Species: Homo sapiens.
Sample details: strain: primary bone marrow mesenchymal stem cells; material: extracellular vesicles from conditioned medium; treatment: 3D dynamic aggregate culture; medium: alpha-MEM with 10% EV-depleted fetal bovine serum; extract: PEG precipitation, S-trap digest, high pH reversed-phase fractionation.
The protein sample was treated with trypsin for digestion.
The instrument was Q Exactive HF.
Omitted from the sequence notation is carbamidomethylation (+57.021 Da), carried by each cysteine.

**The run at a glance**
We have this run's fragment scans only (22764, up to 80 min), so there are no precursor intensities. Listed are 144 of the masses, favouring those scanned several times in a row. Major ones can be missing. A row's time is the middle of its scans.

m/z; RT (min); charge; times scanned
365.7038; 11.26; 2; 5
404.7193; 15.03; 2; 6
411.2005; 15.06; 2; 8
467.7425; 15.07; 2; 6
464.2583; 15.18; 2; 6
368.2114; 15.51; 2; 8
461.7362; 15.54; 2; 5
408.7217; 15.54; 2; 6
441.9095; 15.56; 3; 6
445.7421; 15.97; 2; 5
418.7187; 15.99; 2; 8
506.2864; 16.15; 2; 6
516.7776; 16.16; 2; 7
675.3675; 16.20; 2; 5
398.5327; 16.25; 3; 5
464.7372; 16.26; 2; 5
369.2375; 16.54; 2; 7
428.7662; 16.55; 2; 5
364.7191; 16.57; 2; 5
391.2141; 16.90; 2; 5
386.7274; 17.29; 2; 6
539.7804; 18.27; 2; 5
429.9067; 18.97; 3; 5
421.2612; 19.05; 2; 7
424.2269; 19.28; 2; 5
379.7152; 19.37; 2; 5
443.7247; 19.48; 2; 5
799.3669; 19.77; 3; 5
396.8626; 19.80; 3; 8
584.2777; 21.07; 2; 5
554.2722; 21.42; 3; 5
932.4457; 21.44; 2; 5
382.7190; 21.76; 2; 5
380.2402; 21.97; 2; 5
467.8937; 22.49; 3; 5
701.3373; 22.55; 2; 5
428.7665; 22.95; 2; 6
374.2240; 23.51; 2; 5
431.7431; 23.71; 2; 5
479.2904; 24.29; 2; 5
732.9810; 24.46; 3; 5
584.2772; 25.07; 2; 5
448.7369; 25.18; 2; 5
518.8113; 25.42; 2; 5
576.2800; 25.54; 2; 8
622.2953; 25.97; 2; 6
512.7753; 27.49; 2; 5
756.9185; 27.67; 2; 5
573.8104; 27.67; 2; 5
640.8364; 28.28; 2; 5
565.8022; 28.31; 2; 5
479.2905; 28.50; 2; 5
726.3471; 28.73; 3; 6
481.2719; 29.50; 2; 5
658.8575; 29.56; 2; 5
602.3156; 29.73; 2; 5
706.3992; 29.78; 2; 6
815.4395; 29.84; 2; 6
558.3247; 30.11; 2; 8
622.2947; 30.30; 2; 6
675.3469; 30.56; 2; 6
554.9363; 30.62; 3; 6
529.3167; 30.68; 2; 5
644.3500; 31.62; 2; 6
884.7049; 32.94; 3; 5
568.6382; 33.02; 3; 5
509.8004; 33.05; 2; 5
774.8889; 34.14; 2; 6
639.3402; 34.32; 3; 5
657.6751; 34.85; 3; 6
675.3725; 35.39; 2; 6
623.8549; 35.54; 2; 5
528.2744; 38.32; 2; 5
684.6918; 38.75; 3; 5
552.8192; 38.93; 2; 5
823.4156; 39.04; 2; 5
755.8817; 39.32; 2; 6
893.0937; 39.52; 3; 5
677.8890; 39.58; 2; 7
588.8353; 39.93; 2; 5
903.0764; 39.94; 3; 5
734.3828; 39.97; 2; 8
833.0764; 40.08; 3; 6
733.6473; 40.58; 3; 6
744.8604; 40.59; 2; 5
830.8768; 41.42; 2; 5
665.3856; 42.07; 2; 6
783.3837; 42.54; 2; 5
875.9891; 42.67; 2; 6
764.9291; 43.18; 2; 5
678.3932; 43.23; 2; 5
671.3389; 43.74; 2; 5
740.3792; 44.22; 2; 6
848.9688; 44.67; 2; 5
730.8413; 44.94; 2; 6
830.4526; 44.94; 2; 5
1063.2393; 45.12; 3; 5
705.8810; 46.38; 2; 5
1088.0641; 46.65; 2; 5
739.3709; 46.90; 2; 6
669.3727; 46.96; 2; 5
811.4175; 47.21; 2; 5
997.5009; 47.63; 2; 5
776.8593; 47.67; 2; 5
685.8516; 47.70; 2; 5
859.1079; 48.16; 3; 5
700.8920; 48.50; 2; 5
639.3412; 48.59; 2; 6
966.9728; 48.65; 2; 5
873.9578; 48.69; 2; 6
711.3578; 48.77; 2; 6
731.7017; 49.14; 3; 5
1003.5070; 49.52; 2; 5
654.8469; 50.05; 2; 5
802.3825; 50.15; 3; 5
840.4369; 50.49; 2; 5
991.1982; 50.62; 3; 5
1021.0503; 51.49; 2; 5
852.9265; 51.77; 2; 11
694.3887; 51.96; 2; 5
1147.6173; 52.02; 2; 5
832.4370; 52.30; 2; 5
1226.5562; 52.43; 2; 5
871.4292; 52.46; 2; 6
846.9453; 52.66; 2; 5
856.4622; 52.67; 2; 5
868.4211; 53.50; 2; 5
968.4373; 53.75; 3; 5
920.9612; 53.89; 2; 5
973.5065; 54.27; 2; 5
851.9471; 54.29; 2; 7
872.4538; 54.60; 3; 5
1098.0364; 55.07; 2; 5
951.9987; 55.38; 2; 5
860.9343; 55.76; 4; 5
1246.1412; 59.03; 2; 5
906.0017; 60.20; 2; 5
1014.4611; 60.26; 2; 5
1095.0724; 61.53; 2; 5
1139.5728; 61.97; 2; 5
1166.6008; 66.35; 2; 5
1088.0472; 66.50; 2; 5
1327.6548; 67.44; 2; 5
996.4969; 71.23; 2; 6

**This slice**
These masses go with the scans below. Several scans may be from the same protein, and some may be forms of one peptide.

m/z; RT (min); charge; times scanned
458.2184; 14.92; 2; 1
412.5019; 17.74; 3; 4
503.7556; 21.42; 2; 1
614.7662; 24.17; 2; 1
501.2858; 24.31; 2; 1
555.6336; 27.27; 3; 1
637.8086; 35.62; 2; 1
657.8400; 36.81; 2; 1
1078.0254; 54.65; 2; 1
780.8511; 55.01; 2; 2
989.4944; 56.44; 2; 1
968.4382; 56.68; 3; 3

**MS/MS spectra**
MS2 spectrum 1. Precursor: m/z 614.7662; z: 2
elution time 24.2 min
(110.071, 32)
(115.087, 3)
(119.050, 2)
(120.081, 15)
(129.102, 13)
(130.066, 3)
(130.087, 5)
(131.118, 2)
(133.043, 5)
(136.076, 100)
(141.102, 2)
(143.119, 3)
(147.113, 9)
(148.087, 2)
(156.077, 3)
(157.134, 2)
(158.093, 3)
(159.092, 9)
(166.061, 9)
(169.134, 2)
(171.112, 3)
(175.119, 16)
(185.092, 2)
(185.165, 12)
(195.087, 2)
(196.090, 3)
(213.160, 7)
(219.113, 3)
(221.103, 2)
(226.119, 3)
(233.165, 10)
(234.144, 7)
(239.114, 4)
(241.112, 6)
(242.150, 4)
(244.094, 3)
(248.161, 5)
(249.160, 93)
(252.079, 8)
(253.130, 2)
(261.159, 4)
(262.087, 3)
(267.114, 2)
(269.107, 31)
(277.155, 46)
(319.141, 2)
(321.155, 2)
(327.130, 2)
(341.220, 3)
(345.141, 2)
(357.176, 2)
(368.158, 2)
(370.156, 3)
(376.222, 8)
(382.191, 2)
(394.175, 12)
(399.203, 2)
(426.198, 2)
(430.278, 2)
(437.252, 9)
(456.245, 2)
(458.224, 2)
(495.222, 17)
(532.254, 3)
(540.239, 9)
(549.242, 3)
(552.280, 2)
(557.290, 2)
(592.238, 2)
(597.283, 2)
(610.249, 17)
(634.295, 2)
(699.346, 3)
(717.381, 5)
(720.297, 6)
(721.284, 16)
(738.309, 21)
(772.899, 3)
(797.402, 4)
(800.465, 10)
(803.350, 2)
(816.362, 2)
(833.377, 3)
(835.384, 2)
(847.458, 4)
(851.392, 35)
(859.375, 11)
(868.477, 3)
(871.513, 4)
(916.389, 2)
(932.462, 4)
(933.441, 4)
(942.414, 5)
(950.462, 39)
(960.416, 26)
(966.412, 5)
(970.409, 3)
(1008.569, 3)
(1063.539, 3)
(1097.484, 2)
Possible peptides:
#1 MHTCFDVYR - 99%
Protein: Exostosin-2 (EXT2, Q93063)
Assignments: y1 at 175.119, y3 at 437.252, y4 at 552.280, y5 at 699.346, y6 at 859.375, y7 at 960.416, y8 at 1097.484, y8²⁺ at 549.242, b2 at 269.107, b3 at 370.156, y1-NH3 at 158.093, y2-NH3 at 321.155, y7-H2O at 942.414, y8-H2O²⁺ at 540.239, a2 at 241.112, imm. H at 110.071, imm. F at 120.081, imm. C(cam) at 133.043, imm. Y at 136.076

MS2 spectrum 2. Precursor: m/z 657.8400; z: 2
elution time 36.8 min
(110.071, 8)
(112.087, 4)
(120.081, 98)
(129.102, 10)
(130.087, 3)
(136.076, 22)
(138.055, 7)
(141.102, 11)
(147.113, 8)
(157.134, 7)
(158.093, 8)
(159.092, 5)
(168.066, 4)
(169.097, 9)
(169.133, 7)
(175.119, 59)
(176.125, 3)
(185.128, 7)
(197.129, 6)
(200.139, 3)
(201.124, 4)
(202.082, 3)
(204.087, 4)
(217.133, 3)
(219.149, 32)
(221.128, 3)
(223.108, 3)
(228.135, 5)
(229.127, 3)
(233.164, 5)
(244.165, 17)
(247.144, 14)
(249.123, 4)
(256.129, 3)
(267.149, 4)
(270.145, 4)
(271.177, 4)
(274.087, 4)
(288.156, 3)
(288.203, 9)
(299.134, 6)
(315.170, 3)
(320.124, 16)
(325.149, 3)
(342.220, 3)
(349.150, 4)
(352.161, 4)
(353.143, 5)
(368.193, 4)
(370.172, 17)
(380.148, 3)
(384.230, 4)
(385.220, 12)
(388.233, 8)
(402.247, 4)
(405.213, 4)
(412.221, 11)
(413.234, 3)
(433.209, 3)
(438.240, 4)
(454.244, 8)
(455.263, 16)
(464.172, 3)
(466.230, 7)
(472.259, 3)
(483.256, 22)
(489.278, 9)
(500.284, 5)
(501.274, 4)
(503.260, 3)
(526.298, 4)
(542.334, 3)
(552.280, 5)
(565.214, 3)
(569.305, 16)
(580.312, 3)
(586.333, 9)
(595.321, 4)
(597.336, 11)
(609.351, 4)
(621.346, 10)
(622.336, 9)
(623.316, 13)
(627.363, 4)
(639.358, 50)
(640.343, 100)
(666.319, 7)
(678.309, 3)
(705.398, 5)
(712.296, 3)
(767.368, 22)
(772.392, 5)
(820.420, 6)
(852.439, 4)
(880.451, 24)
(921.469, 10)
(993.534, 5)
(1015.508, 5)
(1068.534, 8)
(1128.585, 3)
Possible peptides:
#1 VFFTDYGQIPK - 99%
Protein: Prolow-density lipoprotein receptor-related protein 1 (LRP1, Q07954)
Assignments: y1 at 147.113, y2 at 244.165, y5 at 542.334, y6 at 705.398, y7 at 820.420, y8 at 921.469, y9 at 1068.534, b2 at 247.144, y1-H2O at 129.102, y1-NH3 at 130.087, a2 at 219.149, int(YGQ) at 349.150, int(TDY) at 380.148, imm. F at 120.081, imm. Y at 136.076

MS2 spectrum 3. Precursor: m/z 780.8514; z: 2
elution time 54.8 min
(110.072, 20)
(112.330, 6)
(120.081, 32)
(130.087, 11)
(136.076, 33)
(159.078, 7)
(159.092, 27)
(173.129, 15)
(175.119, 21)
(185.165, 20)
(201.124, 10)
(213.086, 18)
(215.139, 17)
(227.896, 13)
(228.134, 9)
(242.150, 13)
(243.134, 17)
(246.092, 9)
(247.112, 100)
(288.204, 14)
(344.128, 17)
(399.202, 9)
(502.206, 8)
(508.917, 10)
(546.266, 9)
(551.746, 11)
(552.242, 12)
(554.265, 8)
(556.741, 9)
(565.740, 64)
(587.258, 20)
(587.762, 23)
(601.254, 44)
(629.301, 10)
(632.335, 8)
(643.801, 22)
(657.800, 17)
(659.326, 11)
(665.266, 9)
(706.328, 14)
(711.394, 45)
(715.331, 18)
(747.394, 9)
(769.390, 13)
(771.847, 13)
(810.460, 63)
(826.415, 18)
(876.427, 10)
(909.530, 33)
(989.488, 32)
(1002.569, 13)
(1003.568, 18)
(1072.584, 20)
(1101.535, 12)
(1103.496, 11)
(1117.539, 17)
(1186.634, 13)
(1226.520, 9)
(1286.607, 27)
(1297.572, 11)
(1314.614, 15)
Possible peptides:
#1 VM(+15.99)HDEVSDTENIR - 90%
Protein: Ras-specific guanine nucleotide-releasing factor 2 (RASGRF2, O14827)
Assignments: y1 at 175.119, y2 at 288.204, y5 at 632.335, y11²⁺ at 657.800, b2 at 247.112, y11-NH3 at 1297.572, precursor-H2O²⁺ at 771.847, imm. H at 110.072
Probable second peptide in the scan: LEMNYVVGGVVSHR, charge 2, m/z 780.40; its peaks: b2 at 243.134, y7 at 711.394, y8 at 810.460, y9 at 909.530, y10 at 1072.584, y11 at 1186.634

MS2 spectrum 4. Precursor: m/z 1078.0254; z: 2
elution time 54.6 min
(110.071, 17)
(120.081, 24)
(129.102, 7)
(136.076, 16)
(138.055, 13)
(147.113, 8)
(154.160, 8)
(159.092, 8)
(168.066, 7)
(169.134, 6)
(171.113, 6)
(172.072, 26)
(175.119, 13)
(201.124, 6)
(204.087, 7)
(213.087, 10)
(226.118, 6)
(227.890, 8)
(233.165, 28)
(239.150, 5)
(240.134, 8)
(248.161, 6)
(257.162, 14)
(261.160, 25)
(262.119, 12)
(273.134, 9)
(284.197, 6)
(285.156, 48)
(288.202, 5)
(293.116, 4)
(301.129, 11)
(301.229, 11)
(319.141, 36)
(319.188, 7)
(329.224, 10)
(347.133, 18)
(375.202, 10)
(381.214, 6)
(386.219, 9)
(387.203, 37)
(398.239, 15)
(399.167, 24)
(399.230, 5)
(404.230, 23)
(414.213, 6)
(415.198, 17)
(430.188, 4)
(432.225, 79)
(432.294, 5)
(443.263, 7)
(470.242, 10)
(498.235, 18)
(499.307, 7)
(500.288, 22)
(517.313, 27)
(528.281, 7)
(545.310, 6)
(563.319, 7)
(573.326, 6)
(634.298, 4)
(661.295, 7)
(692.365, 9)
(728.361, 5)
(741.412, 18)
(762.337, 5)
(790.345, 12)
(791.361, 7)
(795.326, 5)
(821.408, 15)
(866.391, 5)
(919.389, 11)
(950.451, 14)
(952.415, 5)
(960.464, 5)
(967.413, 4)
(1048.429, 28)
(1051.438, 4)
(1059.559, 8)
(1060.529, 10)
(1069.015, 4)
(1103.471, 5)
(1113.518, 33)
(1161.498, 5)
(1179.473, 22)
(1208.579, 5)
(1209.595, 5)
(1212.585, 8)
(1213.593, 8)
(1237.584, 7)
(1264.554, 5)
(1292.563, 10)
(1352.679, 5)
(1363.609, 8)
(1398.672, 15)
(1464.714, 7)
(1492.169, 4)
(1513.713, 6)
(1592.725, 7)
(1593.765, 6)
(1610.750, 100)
Possible peptides:
#1 IFNGIPDWVYEEEMLATK - 99%
Protein: Prolyl endopeptidase FAP (FAP, Q12884)
Assignments: y1 at 147.113, y2 at 248.161, y5 at 563.319, y6 at 692.365, y7 at 821.408, y8 at 950.451, y9 at 1113.518, y10 at 1212.585, y11 at 1398.672, y13 at 1610.750, b2 at 261.160, b3 at 375.202, b4 at 432.225, b5 at 545.310, b13 at 1592.725, y1-H2O at 129.102, b4-H2O at 414.213, b4-NH3 at 415.198, b5-NH3 at 528.281, a2 at 233.165, a4 at 404.230, a5 at 517.313, precursor-H2O²⁺ at 1069.015, int(NGI) at 285.156, int(FNG) at 319.141, int(PDW) at 399.167, int(PDWV) at 498.235, int(PDWVY) at 661.295, int(PDWVYE) at 790.345, imm. F at 120.081, imm. Y at 136.076, imm. W at 159.092, y10 iso1 at 1213.593

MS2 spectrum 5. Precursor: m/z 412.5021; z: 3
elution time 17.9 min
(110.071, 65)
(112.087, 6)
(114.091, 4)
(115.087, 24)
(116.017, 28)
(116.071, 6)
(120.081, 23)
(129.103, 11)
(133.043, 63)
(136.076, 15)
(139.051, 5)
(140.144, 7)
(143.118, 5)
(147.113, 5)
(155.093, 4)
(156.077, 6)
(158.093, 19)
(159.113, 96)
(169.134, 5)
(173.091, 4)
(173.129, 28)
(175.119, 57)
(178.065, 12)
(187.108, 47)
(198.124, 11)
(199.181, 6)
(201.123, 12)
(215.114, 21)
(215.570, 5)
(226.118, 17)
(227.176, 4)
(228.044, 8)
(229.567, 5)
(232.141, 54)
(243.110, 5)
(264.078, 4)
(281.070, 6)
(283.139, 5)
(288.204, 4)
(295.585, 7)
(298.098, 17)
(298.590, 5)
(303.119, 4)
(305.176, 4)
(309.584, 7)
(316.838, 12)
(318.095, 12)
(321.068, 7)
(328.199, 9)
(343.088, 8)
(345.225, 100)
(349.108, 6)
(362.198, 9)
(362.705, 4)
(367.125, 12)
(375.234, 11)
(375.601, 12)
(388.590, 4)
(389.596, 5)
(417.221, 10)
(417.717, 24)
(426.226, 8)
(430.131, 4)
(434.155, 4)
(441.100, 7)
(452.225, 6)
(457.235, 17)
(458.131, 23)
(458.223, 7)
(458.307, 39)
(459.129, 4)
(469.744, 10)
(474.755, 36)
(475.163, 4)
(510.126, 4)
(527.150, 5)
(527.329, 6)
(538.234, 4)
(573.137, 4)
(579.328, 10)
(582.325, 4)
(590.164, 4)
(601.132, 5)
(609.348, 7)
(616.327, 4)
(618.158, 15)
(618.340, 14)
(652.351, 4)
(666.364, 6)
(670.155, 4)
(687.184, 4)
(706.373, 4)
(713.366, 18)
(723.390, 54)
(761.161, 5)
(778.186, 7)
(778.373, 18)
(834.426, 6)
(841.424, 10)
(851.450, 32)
Possible peptides:
#1 CCHCCLLGR - 99%
Protein: Fibulin-1 (FBLN1, P23142)
Assignments: y1 at 175.119, y2 at 232.141, y3 at 345.225, y4 at 458.307, y5 at 618.340, y6 at 778.373, y7²⁺ at 458.223, y8²⁺ at 538.234, b2 at 321.068, b3 at 458.131, b3²⁺ at 229.567, b4 at 618.158, b4²⁺ at 309.584, b5 at 778.186, b5²⁺ at 389.596, y1-NH3 at 158.093, y2-NH3 at 215.114, y3-NH3 at 328.199, a1 at 133.043, a3 at 430.131, a4 at 590.164, int(CCL) at 434.155, imm. H at 110.071, imm. R-NH3 at 112.087
Probable second peptide in the scan: SIVPQGGSHSLR, charge 3, m/z 413.23; its peaks: b2 at 201.123, y2 at 288.204, y3 at 375.234, b6 at 582.325, y7 at 713.366, y8 at 841.424

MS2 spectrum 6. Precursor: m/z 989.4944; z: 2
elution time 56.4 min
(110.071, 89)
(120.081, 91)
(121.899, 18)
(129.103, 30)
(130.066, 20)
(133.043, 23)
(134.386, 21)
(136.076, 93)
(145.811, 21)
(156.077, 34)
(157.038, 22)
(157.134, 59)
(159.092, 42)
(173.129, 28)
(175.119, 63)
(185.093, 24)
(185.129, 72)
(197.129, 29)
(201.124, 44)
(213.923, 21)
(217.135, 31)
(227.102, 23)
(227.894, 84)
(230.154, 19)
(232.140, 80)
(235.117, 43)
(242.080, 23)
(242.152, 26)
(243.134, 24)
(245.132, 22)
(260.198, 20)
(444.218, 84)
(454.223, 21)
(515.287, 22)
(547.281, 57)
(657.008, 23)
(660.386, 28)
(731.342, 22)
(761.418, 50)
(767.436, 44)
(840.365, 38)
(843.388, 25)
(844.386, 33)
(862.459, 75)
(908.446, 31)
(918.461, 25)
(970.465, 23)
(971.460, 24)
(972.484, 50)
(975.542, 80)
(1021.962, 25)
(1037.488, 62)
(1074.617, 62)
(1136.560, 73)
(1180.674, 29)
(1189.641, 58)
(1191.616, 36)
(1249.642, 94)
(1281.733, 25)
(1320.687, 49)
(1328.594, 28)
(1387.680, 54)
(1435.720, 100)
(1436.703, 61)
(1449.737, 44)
Possible peptides:
#1 ALGSDVDMDVLTTLSLGDR - 99%
Protein: Collagen alpha-2(VI) chain (COL6A2, P12110)
Assignments: y1 at 175.119, y5 at 547.281, y7 at 761.418, y8 at 862.459, y9 at 975.542, y10 at 1074.617, y11 at 1189.641, y12 at 1320.687, y13 at 1435.720, b2 at 185.129, b3 at 242.152, b5 at 444.218, a2 at 157.134

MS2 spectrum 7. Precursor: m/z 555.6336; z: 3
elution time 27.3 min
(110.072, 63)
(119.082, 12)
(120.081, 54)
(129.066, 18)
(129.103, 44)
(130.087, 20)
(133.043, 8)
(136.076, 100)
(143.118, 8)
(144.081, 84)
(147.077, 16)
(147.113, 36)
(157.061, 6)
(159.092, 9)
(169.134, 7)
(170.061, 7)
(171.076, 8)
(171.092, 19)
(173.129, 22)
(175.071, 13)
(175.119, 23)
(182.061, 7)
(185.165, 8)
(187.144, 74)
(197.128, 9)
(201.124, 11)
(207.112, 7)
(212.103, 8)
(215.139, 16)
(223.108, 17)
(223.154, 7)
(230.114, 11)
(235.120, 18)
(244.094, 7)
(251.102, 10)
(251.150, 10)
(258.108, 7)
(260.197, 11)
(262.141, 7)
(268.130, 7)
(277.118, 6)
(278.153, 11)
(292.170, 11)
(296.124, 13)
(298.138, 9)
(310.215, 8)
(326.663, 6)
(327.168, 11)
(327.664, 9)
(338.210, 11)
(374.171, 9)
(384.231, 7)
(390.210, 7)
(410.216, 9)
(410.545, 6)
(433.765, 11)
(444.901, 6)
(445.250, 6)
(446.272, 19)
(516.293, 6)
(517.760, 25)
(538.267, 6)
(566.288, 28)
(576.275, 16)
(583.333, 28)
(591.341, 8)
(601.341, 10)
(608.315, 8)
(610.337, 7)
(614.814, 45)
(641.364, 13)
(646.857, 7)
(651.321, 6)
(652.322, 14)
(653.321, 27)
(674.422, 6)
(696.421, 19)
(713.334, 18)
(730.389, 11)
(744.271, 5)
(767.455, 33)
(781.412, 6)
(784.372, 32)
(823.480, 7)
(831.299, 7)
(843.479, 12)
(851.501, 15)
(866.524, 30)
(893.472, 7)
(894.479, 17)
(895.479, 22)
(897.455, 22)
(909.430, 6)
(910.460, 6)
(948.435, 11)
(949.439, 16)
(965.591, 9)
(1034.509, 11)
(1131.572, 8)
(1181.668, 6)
Possible peptides:
#1 (-17.03)-QLIVPPHLAHGESGAR - 99%
Protein: Peptidyl-prolyl cis-trans isomerase FKBP10 (FKBP10, Q96AY3)
Assignments: y1 at 175.119, y4 at 390.210, y6 at 576.275, y7 at 713.334, y8 at 784.372, y9 at 897.455, y10 at 1034.509, y10²⁺ at 517.760, y11 at 1131.572, y11²⁺ at 566.288, y12²⁺ at 614.814, b3 at 338.210, b2-H2O at 207.112, a2 at 197.128, a3 at 310.215, int(PPHLA) at 516.293, imm. H at 110.072

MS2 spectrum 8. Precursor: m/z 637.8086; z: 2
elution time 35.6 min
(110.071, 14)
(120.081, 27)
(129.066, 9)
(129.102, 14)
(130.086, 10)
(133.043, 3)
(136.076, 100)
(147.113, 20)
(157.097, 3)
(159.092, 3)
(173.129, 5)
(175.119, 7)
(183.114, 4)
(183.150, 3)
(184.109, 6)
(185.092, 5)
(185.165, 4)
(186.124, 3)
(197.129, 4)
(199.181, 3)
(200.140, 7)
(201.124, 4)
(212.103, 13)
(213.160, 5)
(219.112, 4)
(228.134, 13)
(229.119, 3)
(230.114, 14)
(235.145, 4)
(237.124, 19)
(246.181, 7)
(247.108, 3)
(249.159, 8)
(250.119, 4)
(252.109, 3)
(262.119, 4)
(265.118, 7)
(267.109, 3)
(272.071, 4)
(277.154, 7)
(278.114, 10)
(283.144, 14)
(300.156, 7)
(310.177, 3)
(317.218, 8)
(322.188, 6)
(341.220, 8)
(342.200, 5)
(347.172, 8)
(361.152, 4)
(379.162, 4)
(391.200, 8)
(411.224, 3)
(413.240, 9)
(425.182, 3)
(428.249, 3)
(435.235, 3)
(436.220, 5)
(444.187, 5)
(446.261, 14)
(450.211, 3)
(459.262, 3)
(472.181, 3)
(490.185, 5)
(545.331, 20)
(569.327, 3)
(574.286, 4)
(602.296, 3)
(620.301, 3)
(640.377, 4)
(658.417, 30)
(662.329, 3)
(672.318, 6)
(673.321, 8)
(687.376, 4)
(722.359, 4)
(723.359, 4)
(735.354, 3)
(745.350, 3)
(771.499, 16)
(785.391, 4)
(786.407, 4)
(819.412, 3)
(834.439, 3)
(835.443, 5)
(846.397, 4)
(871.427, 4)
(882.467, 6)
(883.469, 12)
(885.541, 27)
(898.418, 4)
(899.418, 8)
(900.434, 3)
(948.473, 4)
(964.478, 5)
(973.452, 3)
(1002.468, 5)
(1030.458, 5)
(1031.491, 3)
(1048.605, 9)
Possible peptides:
#1 YFNYLYTYK - 99%
Protein: Exostosin-2 (EXT2, Q93063)
Assignments: y1 at 147.113, y2 at 310.177, y3 at 411.224, y4 at 574.286, y5 at 687.376, y7 at 964.478, b3 at 425.182, y1-H2O at 129.102, y1-NH3 at 130.086, a2 at 283.144, int(NYL) at 391.200, imm. F at 120.081, imm. Y at 136.076

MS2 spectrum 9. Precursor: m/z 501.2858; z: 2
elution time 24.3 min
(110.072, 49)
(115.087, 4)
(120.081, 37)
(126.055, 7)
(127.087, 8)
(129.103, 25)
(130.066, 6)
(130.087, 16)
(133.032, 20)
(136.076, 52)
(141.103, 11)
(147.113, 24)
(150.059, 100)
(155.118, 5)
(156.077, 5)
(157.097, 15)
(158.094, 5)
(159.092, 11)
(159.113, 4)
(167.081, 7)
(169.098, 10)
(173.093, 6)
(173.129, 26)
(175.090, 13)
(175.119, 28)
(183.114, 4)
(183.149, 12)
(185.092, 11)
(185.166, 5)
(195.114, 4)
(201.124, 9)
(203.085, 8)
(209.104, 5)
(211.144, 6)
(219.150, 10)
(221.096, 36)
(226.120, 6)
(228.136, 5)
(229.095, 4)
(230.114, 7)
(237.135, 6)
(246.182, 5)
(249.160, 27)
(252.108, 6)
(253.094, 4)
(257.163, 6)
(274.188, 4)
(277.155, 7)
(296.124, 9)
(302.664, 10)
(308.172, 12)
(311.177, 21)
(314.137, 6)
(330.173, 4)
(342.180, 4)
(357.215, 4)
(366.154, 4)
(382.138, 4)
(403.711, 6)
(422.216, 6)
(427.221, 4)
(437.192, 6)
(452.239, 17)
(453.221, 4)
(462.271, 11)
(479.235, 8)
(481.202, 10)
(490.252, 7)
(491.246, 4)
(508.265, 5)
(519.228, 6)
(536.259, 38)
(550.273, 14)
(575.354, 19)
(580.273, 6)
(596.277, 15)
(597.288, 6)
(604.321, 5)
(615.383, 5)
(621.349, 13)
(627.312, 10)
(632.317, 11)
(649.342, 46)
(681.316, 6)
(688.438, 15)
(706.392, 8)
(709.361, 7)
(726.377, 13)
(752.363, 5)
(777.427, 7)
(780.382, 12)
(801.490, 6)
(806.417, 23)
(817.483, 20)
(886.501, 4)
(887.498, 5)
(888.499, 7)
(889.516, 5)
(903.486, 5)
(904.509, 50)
Possible peptides:
#1 PSELLTSVR - 99%
Protein: Nck-associated protein 1 (NCKAP1, Q9Y2A7)
Assignments: y1 at 175.119, y2 at 274.188, y4 at 462.271, y5 at 575.354, y6 at 688.438, y7 at 817.483, y8 at 904.509, b2 at 185.092, b3 at 314.137, b4 at 427.221, y1-NH3 at 158.094, y2-NH3 at 257.163, y8-H2O at 886.501, y8-NH3 at 887.498, b2-H2O at 167.081, b3-H2O at 296.124, a2 at 157.097

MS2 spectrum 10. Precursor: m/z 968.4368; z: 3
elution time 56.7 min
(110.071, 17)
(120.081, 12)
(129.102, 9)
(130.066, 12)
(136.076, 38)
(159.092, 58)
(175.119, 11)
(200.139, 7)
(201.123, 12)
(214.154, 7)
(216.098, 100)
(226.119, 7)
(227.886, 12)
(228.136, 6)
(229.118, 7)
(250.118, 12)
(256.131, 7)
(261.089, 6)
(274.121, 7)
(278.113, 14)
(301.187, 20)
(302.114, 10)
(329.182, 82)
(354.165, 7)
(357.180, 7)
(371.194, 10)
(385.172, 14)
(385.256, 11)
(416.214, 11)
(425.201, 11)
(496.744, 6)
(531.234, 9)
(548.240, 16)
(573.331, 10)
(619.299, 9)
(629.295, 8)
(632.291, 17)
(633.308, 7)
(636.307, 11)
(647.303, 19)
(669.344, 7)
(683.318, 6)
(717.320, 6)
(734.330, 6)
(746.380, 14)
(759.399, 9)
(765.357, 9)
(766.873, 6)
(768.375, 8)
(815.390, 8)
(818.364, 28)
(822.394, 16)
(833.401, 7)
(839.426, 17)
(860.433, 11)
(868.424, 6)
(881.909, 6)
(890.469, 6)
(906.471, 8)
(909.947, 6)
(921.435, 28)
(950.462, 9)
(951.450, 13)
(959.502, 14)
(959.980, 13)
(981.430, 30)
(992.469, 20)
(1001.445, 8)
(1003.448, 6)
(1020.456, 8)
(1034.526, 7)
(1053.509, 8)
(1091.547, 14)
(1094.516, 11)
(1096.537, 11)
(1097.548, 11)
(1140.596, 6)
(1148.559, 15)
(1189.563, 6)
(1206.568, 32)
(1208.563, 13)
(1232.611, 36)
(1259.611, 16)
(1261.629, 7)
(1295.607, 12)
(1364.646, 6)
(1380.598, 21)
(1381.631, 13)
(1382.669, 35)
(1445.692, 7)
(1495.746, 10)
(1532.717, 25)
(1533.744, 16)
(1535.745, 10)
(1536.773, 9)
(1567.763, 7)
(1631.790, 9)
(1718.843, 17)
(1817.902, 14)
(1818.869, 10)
Possible peptides:
#1 DGIHNVEGVAVDWMGDNLYWTDDGPK - 99%
Protein: Prolow-density lipoprotein receptor-related protein 1 (LRP1, Q07954)
Assignments: y3 at 301.187, y4 at 416.214, y5 at 531.234, y6 at 632.291, y7 at 818.364, y8 at 981.430, y9 at 1094.516, y10 at 1208.563, y12 at 1380.598, b6 at 636.307, b7 at 765.357, b9 at 921.435, b10 at 992.469, b10²⁺ at 496.744, b11 at 1091.547, b12 at 1206.568, y1-H2O at 129.102, b12-NH3 at 1189.563, int(GVA) at 228.136, imm. H at 110.071, imm. Y at 136.076, imm. W at 159.092

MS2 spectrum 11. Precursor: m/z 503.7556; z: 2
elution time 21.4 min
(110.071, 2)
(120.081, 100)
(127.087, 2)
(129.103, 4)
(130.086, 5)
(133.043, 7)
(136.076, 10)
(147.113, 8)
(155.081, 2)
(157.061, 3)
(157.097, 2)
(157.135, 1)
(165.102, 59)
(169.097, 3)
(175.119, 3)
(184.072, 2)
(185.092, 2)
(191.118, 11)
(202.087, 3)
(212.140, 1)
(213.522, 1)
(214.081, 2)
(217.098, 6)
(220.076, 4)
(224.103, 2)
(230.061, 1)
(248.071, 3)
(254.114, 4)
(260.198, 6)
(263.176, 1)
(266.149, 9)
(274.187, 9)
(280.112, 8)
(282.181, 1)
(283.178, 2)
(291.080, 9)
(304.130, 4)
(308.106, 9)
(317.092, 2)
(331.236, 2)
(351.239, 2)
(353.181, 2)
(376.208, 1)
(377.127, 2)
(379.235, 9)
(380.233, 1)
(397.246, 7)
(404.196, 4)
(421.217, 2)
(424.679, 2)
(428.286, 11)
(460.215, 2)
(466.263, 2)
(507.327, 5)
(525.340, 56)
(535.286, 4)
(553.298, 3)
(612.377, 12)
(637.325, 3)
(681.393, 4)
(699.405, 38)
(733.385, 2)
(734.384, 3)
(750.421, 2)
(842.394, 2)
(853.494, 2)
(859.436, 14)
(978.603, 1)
Possible peptides:
#1 FCNPEVLK - 90%
Protein: Isoform 4 of Dynein axonemal heavy chain 14 (DNAH14, Q0VDD8-4)
Assignments: y1 at 147.113, y2 at 260.198, y6 at 699.405, y7 at 859.436, b2 at 308.106, y1-H2O at 129.103, y1-NH3 at 130.086, y6-H2O at 681.393, y7-H2O²⁺ at 421.217, b7-H2O at 842.394, a2 at 280.112, imm. F at 120.081, imm. C(cam) at 133.043

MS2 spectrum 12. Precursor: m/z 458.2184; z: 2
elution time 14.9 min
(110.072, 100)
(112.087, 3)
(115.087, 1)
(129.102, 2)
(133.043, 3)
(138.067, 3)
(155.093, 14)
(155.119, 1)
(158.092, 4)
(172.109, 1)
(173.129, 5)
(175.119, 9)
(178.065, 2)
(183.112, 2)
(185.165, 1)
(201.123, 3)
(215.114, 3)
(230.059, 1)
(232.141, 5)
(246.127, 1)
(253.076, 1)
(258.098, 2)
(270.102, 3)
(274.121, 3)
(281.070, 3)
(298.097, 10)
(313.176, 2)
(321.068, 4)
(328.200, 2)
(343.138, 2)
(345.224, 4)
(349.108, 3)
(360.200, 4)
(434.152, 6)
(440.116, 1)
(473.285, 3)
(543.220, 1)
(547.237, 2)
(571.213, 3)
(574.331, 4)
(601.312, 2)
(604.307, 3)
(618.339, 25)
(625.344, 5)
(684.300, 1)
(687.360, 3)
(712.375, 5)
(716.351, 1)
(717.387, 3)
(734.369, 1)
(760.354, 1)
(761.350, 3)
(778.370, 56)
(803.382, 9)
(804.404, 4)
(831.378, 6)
Relative to scan 5, the neutral mass is about 320.06 Da lighter. The peaks in common include that scan's y1, y2, y3, y5 and y6. Shifted by that mass: that scan's b4 to 298.097 (b2 here).
Possible peptides:
#1 HCCLLGR - 98%
Protein: Fibulin-1 (FBLN1, P23142)
Assignments: y1 at 175.119, y2 at 232.141, y3 at 345.224, y5 at 618.339, y6 at 778.370, b2 at 298.097, b4 at 571.213, b5 at 684.300, y1-NH3 at 158.092, y2-NH3 at 215.114, y3-NH3 at 328.200, y5-NH3 at 601.312, y6-NH3 at 761.350, b3-H2O at 440.116, a2 at 270.102, a4 at 543.220, int(CL-CO) at 246.127, int(CL) at 274.121, int(CC) at 321.068, int(CCL) at 434.152, int(CCLL) at 547.237, imm. H at 110.072, imm. R-NH3 at 112.087, imm. C(cam) at 133.043

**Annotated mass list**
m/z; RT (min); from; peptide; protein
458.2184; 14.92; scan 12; HCCLLGR; FBLN1
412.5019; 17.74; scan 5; CCHCCLLGR; FBLN1
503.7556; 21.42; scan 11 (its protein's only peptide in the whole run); FCNPEVLK; DNAH14 (rests on one peptide)
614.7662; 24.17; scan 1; MHTCFDVYR; EXT2
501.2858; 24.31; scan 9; PSELLTSVR; NCKAP1
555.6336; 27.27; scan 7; (-17.03)-QLIVPPHLAHGESGAR; FKBP10
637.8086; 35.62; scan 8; YFNYLYTYK; EXT2
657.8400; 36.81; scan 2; VFFTDYGQIPK; LRP1
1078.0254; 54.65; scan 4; IFNGIPDWVYEEEMLATK; FAP
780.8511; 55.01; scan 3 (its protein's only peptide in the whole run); VM(+15.99)HDEVSDTENIR; RASGRF2 (rests on one peptide)
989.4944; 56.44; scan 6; ALGSDVDMDVLTTLSLGDR; COL6A2
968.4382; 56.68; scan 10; DGIHNVEGVAVDWMGDNLYWTDDGPK; LRP1

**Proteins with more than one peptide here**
- Scans 1 and 8: 2 peptides of Exostosin-2 (EXT2, Q93063). These scans cover residues 87-95 and 603-611 of its 718 residues.
- Scans 2 and 10: 2 peptides of Prolow-density lipoprotein receptor-related protein 1 (LRP1, Q07954). These scans cover residues 337-347 and 599-624 of its 4544 residues.
- Scans 5 and 12: 2 peptides of Fibulin-1 (FBLN1, P23142). These scans cover residues 109-117 of its 703 residues.